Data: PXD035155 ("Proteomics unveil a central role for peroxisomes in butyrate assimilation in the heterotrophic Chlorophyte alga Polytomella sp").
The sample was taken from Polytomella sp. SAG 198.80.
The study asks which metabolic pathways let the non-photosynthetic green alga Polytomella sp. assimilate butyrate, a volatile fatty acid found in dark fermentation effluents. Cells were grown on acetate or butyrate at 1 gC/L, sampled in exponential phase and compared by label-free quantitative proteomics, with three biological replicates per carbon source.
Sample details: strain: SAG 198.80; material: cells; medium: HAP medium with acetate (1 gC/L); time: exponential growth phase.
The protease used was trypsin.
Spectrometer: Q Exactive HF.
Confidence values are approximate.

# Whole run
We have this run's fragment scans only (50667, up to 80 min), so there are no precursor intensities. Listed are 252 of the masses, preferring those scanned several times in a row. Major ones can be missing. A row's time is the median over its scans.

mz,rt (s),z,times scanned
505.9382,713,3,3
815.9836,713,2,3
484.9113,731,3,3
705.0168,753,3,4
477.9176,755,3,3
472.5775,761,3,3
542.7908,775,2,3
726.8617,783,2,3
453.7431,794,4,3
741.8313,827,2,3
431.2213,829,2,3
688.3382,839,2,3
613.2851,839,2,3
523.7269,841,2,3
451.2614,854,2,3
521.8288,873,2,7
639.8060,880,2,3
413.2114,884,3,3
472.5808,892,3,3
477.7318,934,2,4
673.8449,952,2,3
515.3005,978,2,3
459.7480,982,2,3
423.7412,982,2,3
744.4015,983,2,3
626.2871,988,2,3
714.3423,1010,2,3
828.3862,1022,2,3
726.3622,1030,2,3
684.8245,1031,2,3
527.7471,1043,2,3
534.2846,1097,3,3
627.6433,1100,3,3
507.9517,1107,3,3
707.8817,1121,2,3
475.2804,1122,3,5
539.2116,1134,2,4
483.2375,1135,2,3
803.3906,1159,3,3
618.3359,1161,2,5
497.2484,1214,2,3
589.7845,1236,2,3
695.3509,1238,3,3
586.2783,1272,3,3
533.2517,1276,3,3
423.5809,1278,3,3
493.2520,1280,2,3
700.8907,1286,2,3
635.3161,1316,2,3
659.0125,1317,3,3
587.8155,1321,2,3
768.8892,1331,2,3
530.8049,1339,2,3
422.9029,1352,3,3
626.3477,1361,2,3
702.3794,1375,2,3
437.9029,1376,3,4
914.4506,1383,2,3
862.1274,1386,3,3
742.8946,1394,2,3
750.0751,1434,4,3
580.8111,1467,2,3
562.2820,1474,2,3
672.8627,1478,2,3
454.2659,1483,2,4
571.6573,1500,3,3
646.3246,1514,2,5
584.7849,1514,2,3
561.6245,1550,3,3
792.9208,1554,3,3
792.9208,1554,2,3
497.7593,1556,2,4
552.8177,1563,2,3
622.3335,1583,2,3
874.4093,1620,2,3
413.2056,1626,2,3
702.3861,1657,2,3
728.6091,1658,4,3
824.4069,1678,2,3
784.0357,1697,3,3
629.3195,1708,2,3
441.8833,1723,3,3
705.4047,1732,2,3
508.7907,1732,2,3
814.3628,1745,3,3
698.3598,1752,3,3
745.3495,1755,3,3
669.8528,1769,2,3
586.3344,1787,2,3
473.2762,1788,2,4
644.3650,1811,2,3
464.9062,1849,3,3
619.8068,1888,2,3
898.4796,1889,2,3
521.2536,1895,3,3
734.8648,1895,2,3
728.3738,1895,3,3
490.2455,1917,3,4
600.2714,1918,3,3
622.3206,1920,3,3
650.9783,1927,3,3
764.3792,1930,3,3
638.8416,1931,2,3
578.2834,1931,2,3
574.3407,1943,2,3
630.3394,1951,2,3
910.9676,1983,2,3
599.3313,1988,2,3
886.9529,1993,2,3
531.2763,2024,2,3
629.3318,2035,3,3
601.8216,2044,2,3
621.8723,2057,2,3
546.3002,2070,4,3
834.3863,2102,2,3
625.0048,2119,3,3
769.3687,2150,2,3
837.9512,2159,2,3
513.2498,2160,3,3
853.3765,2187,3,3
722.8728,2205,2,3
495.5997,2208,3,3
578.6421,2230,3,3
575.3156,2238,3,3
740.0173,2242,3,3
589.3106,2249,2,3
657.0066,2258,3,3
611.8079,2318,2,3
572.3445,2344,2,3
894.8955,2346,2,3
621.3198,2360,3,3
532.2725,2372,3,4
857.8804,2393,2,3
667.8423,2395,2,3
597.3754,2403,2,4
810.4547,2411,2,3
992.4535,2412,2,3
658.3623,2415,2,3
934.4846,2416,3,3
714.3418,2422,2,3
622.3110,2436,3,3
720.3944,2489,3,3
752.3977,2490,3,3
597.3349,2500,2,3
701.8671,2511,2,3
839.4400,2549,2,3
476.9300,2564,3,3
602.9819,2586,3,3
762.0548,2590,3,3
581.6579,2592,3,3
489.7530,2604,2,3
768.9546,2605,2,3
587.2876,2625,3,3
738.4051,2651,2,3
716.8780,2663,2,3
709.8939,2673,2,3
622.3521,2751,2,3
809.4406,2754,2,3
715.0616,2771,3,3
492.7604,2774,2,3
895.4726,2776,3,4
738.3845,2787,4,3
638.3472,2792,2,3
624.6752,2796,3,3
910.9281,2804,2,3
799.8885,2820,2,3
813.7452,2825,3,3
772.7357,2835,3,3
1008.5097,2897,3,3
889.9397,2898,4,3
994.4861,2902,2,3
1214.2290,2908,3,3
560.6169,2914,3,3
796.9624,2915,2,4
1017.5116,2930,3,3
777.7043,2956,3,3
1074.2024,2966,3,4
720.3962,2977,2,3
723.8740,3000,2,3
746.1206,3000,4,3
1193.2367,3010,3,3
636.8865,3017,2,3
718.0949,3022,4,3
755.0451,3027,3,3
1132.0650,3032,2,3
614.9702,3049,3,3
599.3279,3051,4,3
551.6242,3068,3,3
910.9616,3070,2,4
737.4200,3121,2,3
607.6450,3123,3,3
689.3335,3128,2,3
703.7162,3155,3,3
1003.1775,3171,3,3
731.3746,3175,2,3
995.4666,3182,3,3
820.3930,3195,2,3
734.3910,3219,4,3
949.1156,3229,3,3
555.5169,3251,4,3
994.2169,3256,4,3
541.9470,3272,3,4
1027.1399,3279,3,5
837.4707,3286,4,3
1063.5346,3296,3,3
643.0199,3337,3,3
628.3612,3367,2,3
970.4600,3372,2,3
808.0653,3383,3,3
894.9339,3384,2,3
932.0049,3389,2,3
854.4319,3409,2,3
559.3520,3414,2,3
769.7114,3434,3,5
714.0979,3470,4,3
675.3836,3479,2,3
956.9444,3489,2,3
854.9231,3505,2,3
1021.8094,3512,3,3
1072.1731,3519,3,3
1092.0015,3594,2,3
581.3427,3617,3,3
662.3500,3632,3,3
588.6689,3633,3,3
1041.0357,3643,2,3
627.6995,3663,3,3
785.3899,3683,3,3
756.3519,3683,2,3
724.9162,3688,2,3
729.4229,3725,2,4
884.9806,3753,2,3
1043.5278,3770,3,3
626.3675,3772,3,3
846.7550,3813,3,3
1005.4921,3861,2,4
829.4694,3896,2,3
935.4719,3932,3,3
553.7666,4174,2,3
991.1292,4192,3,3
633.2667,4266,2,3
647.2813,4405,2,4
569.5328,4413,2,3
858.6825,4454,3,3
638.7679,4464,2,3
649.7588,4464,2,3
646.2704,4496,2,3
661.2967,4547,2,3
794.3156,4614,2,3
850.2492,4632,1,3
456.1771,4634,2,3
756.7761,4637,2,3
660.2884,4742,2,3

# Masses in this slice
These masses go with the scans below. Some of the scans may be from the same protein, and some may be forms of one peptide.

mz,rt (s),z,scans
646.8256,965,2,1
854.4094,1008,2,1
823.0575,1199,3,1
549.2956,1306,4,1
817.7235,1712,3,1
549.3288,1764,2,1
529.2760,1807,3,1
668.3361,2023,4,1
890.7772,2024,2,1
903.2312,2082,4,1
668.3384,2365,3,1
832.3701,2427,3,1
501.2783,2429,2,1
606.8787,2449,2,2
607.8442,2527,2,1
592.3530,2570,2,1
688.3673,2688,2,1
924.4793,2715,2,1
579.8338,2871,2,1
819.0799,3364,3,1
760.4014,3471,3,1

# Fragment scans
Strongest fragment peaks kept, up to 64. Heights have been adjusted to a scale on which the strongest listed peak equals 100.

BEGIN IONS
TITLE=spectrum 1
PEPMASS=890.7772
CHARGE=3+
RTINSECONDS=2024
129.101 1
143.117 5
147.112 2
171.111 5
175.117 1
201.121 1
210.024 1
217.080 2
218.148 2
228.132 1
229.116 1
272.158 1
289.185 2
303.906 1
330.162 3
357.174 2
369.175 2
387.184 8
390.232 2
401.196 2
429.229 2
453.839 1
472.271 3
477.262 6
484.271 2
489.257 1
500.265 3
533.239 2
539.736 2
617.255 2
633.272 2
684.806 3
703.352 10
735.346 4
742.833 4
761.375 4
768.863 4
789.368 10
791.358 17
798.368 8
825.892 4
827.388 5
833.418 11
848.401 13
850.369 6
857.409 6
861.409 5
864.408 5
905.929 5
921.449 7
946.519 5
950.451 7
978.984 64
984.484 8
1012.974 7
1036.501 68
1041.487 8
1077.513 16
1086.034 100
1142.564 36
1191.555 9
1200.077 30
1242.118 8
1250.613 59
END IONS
Call: AVTDIVDGGRPTHEEFLENLSTAAK (99%)
Assignments:
129.10  y1-H2O+
143.12  a2+
147.11  y1+
171.11  b2+
201.12  y2-NH3+
217.08  internal TD
218.15  y2+
228.13  internal NL
229.12  internal DI
272.16  b3+
289.19  y3+
330.16  internal TDI
357.17  internal LEN
369.18  b4-H2O+
387.18  b4+
390.23  y4+
429.23  internal VTDI
472.27  a5+
477.26  y5+
500.27  b5+
789.37  b15++
946.52  y9+
978.98  y18++
1036.50  y19++
1077.51  y20-NH3++
1086.03  y20++
1142.56  y21++
1200.08  y22++
1250.61  y23++

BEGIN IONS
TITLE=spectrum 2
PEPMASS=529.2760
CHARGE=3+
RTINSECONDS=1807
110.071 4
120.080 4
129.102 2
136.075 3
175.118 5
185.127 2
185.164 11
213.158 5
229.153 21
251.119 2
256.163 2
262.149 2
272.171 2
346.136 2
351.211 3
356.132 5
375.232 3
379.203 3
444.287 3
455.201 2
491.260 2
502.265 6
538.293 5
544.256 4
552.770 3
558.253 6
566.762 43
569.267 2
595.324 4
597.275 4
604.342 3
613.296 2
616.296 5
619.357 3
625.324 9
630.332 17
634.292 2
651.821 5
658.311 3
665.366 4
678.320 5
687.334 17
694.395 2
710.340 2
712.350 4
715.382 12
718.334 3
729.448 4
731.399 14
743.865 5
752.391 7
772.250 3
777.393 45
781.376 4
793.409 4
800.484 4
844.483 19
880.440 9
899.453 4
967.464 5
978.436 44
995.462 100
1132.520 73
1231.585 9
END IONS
Call: unassigned

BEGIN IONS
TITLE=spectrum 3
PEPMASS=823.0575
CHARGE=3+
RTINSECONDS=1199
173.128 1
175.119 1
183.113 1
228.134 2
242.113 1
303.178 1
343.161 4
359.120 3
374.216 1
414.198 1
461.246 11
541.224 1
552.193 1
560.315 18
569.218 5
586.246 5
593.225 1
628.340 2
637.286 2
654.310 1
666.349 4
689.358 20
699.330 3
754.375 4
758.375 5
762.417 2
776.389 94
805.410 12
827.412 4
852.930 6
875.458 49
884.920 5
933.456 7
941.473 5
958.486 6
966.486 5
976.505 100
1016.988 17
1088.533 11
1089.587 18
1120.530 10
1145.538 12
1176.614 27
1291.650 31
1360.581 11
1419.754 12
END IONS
Call: INDENLDSM[Oxidation]KDSITVSEVSQAR (99%)
Assignments:
175.12  y1+
228.13  b2+
343.16  b3+
359.12  internal NDE
374.22  y3+
461.25  y4+
560.32  y5+
569.22  b5-NH3+
586.25  b5+
689.36  y6+
699.33  b6+
758.38  y7-H2O+
776.39  y7+
827.41  y15++
875.46  y8+
884.92  y16++
941.47  y17++
958.49  y9-H2O+
976.51  y9+
1089.59  y10+
1120.53  y20++
1176.61  y11+
1291.65  y12+
1419.75  y13+

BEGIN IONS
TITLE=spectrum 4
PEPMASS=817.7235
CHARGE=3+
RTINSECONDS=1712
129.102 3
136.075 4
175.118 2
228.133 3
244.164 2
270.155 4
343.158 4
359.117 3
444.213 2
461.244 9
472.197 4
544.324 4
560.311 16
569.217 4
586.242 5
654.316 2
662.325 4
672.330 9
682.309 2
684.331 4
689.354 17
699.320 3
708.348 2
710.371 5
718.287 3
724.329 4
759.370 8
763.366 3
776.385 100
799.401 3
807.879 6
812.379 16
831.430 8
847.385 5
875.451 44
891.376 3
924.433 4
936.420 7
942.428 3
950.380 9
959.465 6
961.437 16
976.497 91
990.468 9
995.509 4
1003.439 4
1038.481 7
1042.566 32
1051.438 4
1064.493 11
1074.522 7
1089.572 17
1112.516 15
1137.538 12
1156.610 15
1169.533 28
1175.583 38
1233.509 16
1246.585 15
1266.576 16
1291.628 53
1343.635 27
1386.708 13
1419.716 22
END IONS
Relative to scan 3, the neutral mass is about 16.00 Da lighter. Shared peaks include scan 3's y4+, y5+, y6+, y7+, y8+, y9+, y10+ and y12+. Shifted by that mass, divided by the ion's charge: scan 3's y20++ to 1112.52.
Call: INDENLDSMKDSITVSEVSQAR (99%)
Assignments:
175.12  y1+
228.13  b2+
343.16  b3+
359.12  internal NDE
444.21  y4-NH3+
461.24  y4+
472.20  b4+
560.31  y5+
569.22  b5-NH3+
586.24  b5+
672.33  y6-NH3+
689.35  y6+
699.32  b6+
710.37  y13++
776.39  y7+
875.45  y8+
959.47  y9-NH3+
976.50  y9+
1089.57  y10+
1112.52  y20++
1169.53  y21++
1291.63  y12+
1419.72  y13+

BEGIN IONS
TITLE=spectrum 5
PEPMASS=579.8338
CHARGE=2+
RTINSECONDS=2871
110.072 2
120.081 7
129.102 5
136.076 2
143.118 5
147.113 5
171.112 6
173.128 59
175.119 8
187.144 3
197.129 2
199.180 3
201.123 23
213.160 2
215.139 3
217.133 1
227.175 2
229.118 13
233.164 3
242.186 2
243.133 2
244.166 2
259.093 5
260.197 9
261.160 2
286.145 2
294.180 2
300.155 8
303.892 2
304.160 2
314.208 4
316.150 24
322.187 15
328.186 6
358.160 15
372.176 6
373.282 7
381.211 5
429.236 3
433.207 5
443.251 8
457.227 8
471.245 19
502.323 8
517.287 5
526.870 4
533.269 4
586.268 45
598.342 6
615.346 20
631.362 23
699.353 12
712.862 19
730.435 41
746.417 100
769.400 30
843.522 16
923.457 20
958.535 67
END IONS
Call: SLDIVEEIIK (99%)
Assignments:
129.10  y1-H2O+
147.11  y1+
173.13  a2+
201.12  b2+
242.19  y2-H2O+
260.20  y2+
316.15  b3+
328.19  internal DIV
358.16  internal VEE
372.18  internal EEI
373.28  y3+
429.24  b4+
457.23  internal DIVE
471.25  internal IVEE
502.32  y4+
631.36  y5+
730.44  y6+
843.52  y7+

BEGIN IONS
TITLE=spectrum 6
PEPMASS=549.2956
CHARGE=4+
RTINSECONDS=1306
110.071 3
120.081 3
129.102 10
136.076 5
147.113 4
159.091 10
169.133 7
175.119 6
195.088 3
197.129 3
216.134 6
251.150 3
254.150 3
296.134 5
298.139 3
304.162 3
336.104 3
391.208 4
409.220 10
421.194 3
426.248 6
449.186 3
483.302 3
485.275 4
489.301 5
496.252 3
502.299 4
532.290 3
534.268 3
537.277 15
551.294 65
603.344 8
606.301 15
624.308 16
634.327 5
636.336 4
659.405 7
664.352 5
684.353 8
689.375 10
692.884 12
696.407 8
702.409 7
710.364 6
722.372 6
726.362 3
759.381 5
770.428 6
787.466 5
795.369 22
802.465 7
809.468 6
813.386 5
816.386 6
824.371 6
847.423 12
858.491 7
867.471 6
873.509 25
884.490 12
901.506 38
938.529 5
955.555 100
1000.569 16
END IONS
Call: HGTIQSWDVSKPGVVTNLQK (99%)
Assignments:
110.07  immonium H
129.10  y1-H2O+
147.11  y1+
159.09  immonium W
195.09  b2+
254.15  internal PGV
296.13  b3+
391.21  b4-H2O+
409.22  b4+
485.28  y4-NH3+
502.30  y4+
537.28  b5+
603.34  y5+
606.30  b6-H2O+
624.31  b6+
692.88  y13++
702.41  y6+
858.49  y8+
938.53  y9-NH3+
955.56  y9+

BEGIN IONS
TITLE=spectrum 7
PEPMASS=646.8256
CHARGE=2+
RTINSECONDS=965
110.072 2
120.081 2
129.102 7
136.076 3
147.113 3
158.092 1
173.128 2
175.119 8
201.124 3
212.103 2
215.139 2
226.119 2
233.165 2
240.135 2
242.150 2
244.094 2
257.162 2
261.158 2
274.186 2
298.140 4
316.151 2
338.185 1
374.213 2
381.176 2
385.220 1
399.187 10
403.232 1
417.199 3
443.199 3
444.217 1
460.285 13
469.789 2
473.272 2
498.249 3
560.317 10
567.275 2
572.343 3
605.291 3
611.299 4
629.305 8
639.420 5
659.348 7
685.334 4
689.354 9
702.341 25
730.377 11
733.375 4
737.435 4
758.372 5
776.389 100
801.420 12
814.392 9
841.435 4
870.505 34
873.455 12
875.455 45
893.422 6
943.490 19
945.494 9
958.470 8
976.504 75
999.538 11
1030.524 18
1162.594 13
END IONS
Call: DSITVSEVSQAR selected as M+1 (99%)
Assignments:
158.09  y1-NH3+
173.13  internal SI-CO
175.12  y1+
201.12  internal SI
215.14  internal IT
298.14  b3-H2O+
316.15  b3+
374.21  y3+
399.19  b4-H2O+
417.20  b4+
444.22  y4-NH3+
498.25  b5-H2O+
560.32  y5+
689.35  y6+
758.37  y7-H2O+
776.39  y7+
875.46  y8+
976.50  y9+

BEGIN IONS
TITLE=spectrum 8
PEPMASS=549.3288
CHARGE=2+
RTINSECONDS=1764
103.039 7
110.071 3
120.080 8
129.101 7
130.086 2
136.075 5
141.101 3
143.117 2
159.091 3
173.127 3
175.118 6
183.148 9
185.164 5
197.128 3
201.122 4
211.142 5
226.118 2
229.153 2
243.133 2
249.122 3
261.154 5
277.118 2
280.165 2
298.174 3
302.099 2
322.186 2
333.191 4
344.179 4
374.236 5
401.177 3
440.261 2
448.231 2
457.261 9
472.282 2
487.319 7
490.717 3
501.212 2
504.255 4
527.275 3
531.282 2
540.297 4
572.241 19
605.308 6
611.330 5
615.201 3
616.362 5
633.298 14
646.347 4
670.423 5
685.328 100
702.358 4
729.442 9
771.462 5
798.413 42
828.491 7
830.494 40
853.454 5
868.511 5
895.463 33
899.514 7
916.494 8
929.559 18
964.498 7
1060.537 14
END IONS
Call: APVTLELINK (99%)
Assignments:
129.10  y1-H2O+
130.09  y1-NH3+
141.10  a2+
261.15  y2+
374.24  y3+
487.32  y4+
611.33  b6+
616.36  y5+
729.44  y6+
830.49  y7+
929.56  y8+

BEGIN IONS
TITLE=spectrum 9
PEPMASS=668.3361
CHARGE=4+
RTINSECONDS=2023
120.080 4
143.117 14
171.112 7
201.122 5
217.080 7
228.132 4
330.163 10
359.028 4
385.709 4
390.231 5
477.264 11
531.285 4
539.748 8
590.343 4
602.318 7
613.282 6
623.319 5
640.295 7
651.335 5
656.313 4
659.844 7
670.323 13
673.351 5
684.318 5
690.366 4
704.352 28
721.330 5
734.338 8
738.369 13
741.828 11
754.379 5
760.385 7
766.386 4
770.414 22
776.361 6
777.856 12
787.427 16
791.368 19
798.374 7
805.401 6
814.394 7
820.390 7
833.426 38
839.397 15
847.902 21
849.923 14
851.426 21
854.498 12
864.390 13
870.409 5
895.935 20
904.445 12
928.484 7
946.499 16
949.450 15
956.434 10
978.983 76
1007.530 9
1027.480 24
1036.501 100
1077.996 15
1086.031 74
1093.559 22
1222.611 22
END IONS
The same neutral mass as scan 1, at another charge and at about the same time. Shared peaks include that scan's b2+, y4+, y5+, y9+, y18++, y19++ and y20++.
Call: AVTDIVDGGRPTHEEFLENLSTAAK (90%)
Assignments:
120.08  immonium F
143.12  a2+
171.11  b2+
201.12  y2-NH3+
217.08  internal TD
228.13  internal NL
330.16  internal TDI
390.23  y4+
477.26  y5+
590.34  y6+
651.34  b13-H2O++
656.31  b18+++
833.43  y8+
928.48  y9-H2O+
946.50  y9+
978.98  y18++
1027.48  y19-H2O++
1036.50  y19++
1086.03  y20++
1093.56  y10+
1222.61  y11+

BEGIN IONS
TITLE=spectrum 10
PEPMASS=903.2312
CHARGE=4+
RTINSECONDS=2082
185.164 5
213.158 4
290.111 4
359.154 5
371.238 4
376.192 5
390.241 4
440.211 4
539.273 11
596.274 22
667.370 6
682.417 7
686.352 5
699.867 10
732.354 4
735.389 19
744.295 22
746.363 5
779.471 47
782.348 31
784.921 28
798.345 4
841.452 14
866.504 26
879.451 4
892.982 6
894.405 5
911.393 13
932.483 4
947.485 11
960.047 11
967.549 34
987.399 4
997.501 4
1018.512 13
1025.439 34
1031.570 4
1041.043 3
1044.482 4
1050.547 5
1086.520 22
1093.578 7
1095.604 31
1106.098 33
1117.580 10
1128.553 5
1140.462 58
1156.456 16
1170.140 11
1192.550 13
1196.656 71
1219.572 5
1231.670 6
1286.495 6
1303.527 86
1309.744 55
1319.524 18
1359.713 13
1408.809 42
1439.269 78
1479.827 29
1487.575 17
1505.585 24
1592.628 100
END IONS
Call: ISSETDVPVDGAVKPDITPAHAVLTQTSPPTIPVR selected as M+1 (90%)
Assignments:
185.16  internal VL-CO
213.16  internal VL
371.24  y3+
390.24  y7++
440.21  internal PVDGA
682.42  y6+
699.87  b14++
732.35  b7+
779.47  y7+
866.50  y8+
892.98  y17++
967.55  y9+
1095.60  y10+
1106.10  y21++
1170.14  y22++
1196.66  y11+
1309.74  y12+
1408.81  y13+
1439.27  y28++
1479.83  y14+

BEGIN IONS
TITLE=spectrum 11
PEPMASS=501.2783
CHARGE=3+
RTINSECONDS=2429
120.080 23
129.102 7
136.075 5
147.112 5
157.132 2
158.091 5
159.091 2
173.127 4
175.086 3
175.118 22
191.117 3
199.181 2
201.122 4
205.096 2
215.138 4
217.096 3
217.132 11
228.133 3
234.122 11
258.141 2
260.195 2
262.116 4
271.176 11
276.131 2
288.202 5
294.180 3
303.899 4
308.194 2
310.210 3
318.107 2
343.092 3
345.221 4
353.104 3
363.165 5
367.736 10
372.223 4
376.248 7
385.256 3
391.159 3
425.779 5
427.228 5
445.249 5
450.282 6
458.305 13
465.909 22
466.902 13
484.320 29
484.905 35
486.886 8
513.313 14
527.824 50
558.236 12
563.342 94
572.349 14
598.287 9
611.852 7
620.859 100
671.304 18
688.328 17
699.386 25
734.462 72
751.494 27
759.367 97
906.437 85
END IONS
Call: NFDAGFVPLRLPR (99%)
Assignments:
120.08  immonium F
158.09  y1-NH3+
175.12  y1+
205.10  internal GF
234.12  a2+
262.12  b2+
271.18  y4++
276.13  internal AGF
310.21  internal VPL
367.74  y6-NH3++
376.25  y6++
385.26  y3+
391.16  internal FDAG
425.78  y7++
527.82  y9++
563.34  y10++
611.85  y11-H2O++
620.86  y11++
734.46  y6-NH3+
751.49  y6+

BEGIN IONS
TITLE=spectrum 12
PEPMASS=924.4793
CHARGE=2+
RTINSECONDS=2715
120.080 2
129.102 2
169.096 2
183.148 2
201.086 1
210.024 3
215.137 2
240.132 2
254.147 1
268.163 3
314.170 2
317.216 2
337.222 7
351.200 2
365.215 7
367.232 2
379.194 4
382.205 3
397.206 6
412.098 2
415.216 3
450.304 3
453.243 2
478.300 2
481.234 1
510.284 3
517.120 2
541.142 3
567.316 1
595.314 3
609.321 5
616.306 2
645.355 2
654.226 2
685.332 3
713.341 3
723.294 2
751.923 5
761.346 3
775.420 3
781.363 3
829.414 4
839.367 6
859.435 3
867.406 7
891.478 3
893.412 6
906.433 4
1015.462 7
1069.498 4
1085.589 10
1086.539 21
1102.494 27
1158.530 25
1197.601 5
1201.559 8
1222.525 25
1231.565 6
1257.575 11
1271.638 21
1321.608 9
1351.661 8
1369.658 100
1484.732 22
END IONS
Call: LPGPIPAVSFSGDYEGLK selected as M+1 (99%)
Assignments:
120.08  immonium F
129.10  y1-H2O+
183.15  a2+
268.16  b3+
317.22  y3+
337.22  a4+
365.22  b4+
450.30  a5+
478.30  b5+
609.32  y5+
685.33  y13++
781.36  y7+
1015.46  y9+
1102.49  y10+
1201.56  y11+
1351.66  y13-H2O+
1369.66  y13+

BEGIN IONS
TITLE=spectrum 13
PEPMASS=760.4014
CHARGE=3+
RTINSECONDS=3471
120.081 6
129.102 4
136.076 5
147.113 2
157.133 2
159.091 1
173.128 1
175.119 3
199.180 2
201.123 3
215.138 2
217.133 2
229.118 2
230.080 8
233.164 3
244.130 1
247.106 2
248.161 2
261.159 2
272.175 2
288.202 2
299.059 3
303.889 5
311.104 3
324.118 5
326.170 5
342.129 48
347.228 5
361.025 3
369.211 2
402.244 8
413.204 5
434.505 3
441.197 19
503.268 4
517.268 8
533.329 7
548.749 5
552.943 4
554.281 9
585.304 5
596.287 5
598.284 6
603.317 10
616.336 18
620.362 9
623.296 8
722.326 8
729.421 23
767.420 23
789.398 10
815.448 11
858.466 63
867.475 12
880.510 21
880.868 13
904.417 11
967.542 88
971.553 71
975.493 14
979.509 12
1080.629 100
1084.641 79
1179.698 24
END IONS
Call: YM[Oxidation]ADKEVDKVLLELVDNIR (99%)
Assignments:
136.08  immonium Y
175.12  y1+
247.11  b2-CH4SO+
288.20  y2+
311.10  b2+
402.24  y3+
517.27  y4+
548.75  b9++
598.28  b10++
616.34  y5+
729.42  y6+
858.47  y7+
971.55  y8+
1084.64  y9+
Another precursor seems to contribute: DPEVLSLFSSVVTK, 2+, precursor 760.91. Ions: y1+ 147.11, y2+ 248.16, b3+ 342.13, y3+ 347.23, b4+ 441.20, y5+ 533.33, b5+ 554.28, y6+ 620.36, y8+ 880.51, y9+ 967.54, y10+ 1080.63, y11+ 1179.70

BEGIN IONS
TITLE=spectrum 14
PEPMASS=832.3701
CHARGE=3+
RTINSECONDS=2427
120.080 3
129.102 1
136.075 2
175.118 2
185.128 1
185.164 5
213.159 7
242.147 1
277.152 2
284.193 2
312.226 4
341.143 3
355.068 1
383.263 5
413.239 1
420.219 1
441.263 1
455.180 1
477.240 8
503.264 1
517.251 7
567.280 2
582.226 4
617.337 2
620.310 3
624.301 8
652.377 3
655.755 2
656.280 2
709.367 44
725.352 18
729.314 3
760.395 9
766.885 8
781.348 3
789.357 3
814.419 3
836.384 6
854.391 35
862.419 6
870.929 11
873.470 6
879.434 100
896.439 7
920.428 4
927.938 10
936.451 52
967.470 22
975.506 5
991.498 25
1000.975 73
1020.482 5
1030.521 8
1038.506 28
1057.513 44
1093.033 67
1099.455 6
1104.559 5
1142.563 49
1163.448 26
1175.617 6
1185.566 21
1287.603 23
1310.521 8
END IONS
Call: GGEATRM[Oxidation]EEGEFFAIETFGSTGR (90%)
Assignments:
120.08  immonium F
175.12  y1+
420.22  y4+
477.24  y5+
582.23  b11++
624.30  y6+
655.76  b12++
725.35  y7+
729.31  b13++
836.38  y8-H2O+
854.39  y8+
967.47  y9+
1020.48  y10-H2O+
1038.51  y10+
1099.46  b11-CH4SO+
1163.45  b11+
1185.57  y11+
1310.52  b12+

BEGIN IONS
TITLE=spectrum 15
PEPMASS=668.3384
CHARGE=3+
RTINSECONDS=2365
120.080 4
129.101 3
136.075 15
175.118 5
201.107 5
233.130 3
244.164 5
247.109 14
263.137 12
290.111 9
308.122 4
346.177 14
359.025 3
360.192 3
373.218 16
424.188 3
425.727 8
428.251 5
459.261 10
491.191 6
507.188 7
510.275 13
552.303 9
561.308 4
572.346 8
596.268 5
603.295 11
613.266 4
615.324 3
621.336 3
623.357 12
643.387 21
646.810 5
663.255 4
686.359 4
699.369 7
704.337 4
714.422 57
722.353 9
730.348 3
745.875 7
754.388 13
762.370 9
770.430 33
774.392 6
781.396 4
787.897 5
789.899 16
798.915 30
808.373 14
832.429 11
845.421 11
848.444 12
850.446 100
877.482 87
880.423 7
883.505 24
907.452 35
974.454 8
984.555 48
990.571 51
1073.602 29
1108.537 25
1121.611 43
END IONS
Call: GSYVAQFEHTLFLHPTR (99%)
Assignments:
120.08  immonium F
136.08  immonium Y
175.12  y1+
290.11  b3-H2O+
308.12  b3+
373.22  y3+
510.28  y4+
552.30  y9-H2O++
561.31  y9++
623.36  y5+
699.37  y11++
754.39  y12-H2O++
770.43  y6+
789.90  y13-H2O++
798.92  y13++
848.44  y14++
883.51  y7+
984.56  y8+
1121.61  y9+

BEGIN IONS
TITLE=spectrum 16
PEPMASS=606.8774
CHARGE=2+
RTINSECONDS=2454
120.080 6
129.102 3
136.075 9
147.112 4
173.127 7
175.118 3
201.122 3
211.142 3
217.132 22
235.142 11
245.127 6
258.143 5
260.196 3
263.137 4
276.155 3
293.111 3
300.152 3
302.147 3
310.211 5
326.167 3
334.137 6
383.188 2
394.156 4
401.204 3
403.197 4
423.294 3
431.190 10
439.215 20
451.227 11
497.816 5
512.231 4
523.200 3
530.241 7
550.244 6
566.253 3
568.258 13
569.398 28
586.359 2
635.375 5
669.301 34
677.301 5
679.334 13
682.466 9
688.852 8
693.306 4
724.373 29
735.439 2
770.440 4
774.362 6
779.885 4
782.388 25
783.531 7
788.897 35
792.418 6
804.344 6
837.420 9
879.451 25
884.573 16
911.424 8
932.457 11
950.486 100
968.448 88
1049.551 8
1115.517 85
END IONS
Call: SLQTTLPLVLK (90%)
Assignments:
129.10  y1-H2O+
147.11  y1+
173.13  a2+
201.12  b2+
260.20  y2+
497.82  y9-H2O++
569.40  y5+
783.53  y7+
884.57  y8+

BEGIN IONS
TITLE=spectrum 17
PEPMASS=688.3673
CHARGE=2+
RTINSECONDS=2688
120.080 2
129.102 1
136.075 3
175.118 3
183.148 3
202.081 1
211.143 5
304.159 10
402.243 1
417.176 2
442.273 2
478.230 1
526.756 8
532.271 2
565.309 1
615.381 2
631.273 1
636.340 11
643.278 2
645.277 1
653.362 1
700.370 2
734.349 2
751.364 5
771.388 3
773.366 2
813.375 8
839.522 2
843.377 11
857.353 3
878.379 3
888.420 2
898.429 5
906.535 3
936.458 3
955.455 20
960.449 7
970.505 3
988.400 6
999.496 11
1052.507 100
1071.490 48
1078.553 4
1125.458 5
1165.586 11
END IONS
Call: IPIPGFDAYGIGR (99%)
Assignments:
120.08  immonium F
136.08  immonium Y
175.12  y1+
183.15  a2+
211.14  b2+
402.24  y4+
417.18  internal PGFD
478.23  y9++
526.76  y10++
565.31  y5+
636.34  y6+
734.35  y7-NH3+
751.36  y7+
898.43  y8+
955.46  y9+
1052.51  y10+
1165.59  y11+

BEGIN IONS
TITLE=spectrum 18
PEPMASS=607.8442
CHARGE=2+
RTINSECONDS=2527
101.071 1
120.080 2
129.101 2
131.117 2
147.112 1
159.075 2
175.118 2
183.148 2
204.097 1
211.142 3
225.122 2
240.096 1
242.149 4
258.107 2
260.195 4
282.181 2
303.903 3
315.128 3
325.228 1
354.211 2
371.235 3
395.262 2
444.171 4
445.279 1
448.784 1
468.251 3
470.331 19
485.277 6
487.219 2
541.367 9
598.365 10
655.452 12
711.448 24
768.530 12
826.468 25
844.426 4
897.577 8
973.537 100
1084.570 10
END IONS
Call: LQFDLINPVR (99%)
Assignments:
101.07  immonium Q
120.08  immonium F
175.12  y1+
225.12  b2-NH3+
242.15  b2+
354.21  y3-NH3+
371.24  y3+
468.25  y4-NH3+
485.28  y4+
487.22  b4-NH3+
598.37  y5+
711.45  y6+
826.47  y7+
973.54  y8+
1084.57  y9-NH3+

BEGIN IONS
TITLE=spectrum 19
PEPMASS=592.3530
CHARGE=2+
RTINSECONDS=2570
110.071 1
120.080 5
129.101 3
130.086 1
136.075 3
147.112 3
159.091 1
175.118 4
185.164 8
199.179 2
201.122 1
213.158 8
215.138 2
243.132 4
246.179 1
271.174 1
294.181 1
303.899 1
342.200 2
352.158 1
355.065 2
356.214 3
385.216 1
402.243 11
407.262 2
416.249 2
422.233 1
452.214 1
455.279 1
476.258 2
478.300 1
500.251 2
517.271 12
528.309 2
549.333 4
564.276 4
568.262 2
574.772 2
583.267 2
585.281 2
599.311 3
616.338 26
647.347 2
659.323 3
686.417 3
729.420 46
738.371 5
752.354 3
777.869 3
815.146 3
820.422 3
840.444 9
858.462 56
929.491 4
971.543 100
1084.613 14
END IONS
Against scan 13, the neutral mass is about 1095.49 Da lighter. The peaks in common include scan 13's y1+, y3+, y4+, y5+, y6+, y7+ and y8+.
Call: VLLELVDNIR (99%)
Assignments:
175.12  y1+
185.16  a2+
213.16  b2+
215.14  internal LE-CO
243.13  internal LE
271.17  y2-NH3+
342.20  internal ELV
356.21  internal LLE
385.22  y3-NH3+
402.24  y3+
455.28  b4+
517.27  y4+
599.31  y5-NH3+
616.34  y5+
729.42  y6+
840.44  y7-H2O+
858.46  y7+
971.54  y8+

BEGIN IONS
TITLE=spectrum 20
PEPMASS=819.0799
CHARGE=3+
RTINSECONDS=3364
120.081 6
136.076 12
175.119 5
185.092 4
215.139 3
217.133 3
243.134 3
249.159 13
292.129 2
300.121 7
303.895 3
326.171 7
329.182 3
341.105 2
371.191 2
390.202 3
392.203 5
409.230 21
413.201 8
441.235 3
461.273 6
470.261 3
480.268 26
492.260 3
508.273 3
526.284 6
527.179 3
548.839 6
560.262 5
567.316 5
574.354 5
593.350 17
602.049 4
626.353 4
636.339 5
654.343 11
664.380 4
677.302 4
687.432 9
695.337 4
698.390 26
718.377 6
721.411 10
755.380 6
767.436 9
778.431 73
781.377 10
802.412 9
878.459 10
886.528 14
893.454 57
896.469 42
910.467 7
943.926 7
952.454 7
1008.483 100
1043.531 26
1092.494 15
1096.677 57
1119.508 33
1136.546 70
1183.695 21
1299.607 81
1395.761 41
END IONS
Call: SPLDLGALEFLYQDDGGAIAPHR (99%)
Assignments:
120.08  immonium F
136.08  immonium Y
175.12  y1+
185.09  b2+
215.14  internal LE-CO
243.13  internal LE
292.13  internal YQ
326.17  internal PLD
371.19  internal GALE
390.20  internal LEF
392.20  y3-NH3+
409.23  y3+
413.20  b4+
480.27  y4+
508.27  b5-H2O+
526.28  b5+
560.26  y11-NH3++
567.32  internal PLDLGA
593.35  y5+
626.35  a7+
636.34  b7-H2O+
654.34  b7+
664.38  y6+
721.41  y7+
767.44  b8+
778.43  y8+
878.46  b9-H2O+
893.45  y9+
896.47  b9+
1008.48  y10+
1043.53  b10+
1119.51  y11-NH3+
1136.55  y11+
1299.61  y12+

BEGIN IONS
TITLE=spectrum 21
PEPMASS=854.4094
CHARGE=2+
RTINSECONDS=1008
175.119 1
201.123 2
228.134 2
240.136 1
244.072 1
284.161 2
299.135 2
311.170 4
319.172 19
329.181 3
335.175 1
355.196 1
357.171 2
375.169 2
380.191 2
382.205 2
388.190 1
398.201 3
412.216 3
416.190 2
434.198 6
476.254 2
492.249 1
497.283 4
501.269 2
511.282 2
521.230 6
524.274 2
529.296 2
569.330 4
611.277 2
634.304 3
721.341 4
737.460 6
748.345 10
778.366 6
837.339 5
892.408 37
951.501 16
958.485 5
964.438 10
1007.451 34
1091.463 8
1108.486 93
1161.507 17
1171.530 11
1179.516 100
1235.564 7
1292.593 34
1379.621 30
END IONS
Call: GAVTSLATDNGSLSN[Deamidated]GSR (99%)
Assignments:
175.12  y1+
201.12  internal VT
228.13  b3+
311.17  b4-H2O+
319.17  y3+
329.18  b4+
398.20  b5-H2O+
416.19  y4-H2O+
434.20  y4+
511.28  b6-H2O+
521.23  y5+
529.30  b6+
634.30  y6+
721.34  y7+
778.37  y8+
892.41  y9+
1007.45  y10+
1091.46  y11-NH3+
1108.49  y11+
1161.51  y12-H2O+
1179.52  y12+
1292.59  y13+
1379.62  y14+

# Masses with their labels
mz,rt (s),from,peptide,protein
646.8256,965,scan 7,DSITVSEVSQAR selected as M+1,Prefoldin subunit 3 (A0A7S0YJW8)
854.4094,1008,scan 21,GAVTSLATDNGSLSN[Deamidated]GSR,Uncharacterized protein (A0A7S0VCA6)
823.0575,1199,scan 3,INDENLDSM[Oxidation]KDSITVSEVSQAR,Prefoldin subunit 3 (A0A7S0YJW8)
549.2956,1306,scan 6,HGTIQSWDVSKPGVVTNLQK,Uncharacterized protein (A0A7S0VCA6)
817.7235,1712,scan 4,INDENLDSMKDSITVSEVSQAR,Prefoldin subunit 3 (A0A7S0YJW8)
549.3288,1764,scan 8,APVTLELINK,Peroxisomal biogenesis factor 11 (A0A7S0YFR0)
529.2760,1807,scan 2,not assigned,-
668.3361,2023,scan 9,AVTDIVDGGRPTHEEFLENLSTAAK,Nucleoside phosphorylase domain-containing protein (A0A7S0Y7R1)
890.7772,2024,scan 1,AVTDIVDGGRPTHEEFLENLSTAAK,Nucleoside phosphorylase domain-containing protein (A0A7S0Y7R1)
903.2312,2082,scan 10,ISSETDVPVDGAVKPDITPAHAVLTQTSPPTIPVR selected as M+1,Methionine aminopeptidase 2 (A0A7S0YJQ9)
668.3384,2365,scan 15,GSYVAQFEHTLFLHPTR,Methionine aminopeptidase 2 (A0A7S0YJQ9)
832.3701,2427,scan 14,GGEATRM[Oxidation]EEGEFFAIETFGSTGR,Methionine aminopeptidase 2 (A0A7S0YJQ9)
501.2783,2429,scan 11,NFDAGFVPLRLPR,Methionine aminopeptidase 2 (A0A7S0YJQ9)
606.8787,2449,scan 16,SLQTTLPLVLK,Nucleoside phosphorylase domain-containing protein (A0A7S0Y7R1)
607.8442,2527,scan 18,LQFDLINPVR,Methionine aminopeptidase 2 (A0A7S0YJQ9)
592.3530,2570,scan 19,VLLELVDNIR,Prefoldin subunit 3 (A0A7S0YJW8)
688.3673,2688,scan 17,IPIPGFDAYGIGR,Nucleoside phosphorylase domain-containing protein (A0A7S0Y7R1)
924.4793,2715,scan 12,LPGPIPAVSFSGDYEGLK selected as M+1,Nucleoside phosphorylase domain-containing protein (A0A7S0Y7R1)
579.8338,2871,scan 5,SLDIVEEIIK,Prefoldin subunit 3 (A0A7S0YJW8)
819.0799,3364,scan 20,SPLDLGALEFLYQDDGGAIAPHR,Uncharacterized protein (A0A7S0VCA6)
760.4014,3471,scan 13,YM[Oxidation]ADKEVDKVLLELVDNIR,Prefoldin subunit 3 (A0A7S0YJW8)

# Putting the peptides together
- Scans 1, 9, 12, 16 and 17: 4 peptides of Nucleoside phosphorylase domain-containing protein (PPAR00522_LOCUS1252, A0A7S0Y7R1, Polytomella parva). These scans cover residues 38-55, 125-137 and 211-246 of its 256 residues.
- Scans 3, 4, 5, 7, 13 and 19: 5 peptides of Prefoldin subunit 3 (PPAR00522_LOCUS14648, A0A7S0YJW8, Polytomella parva). These scans cover residues 20-38, 64-73 and 137-158 of its 174 residues.
- Scans 6, 20 and 21: 3 peptides of Uncharacterized protein (PPAR00522_LOCUS14485, A0A7S0VCA6, Polytomella parva). These scans cover residues 239-256, 326-345 and 384-406 of its 410 residues.
- Scans 10, 11, 14, 15 and 18: 5 peptides of Methionine aminopeptidase 2 (PPAR00522_LOCUS16391, A0A7S0YJQ9, Polytomella parva). These scans cover residues 91-125, 160-169, 348-370, 385-397 and 451-467 of its 477 residues.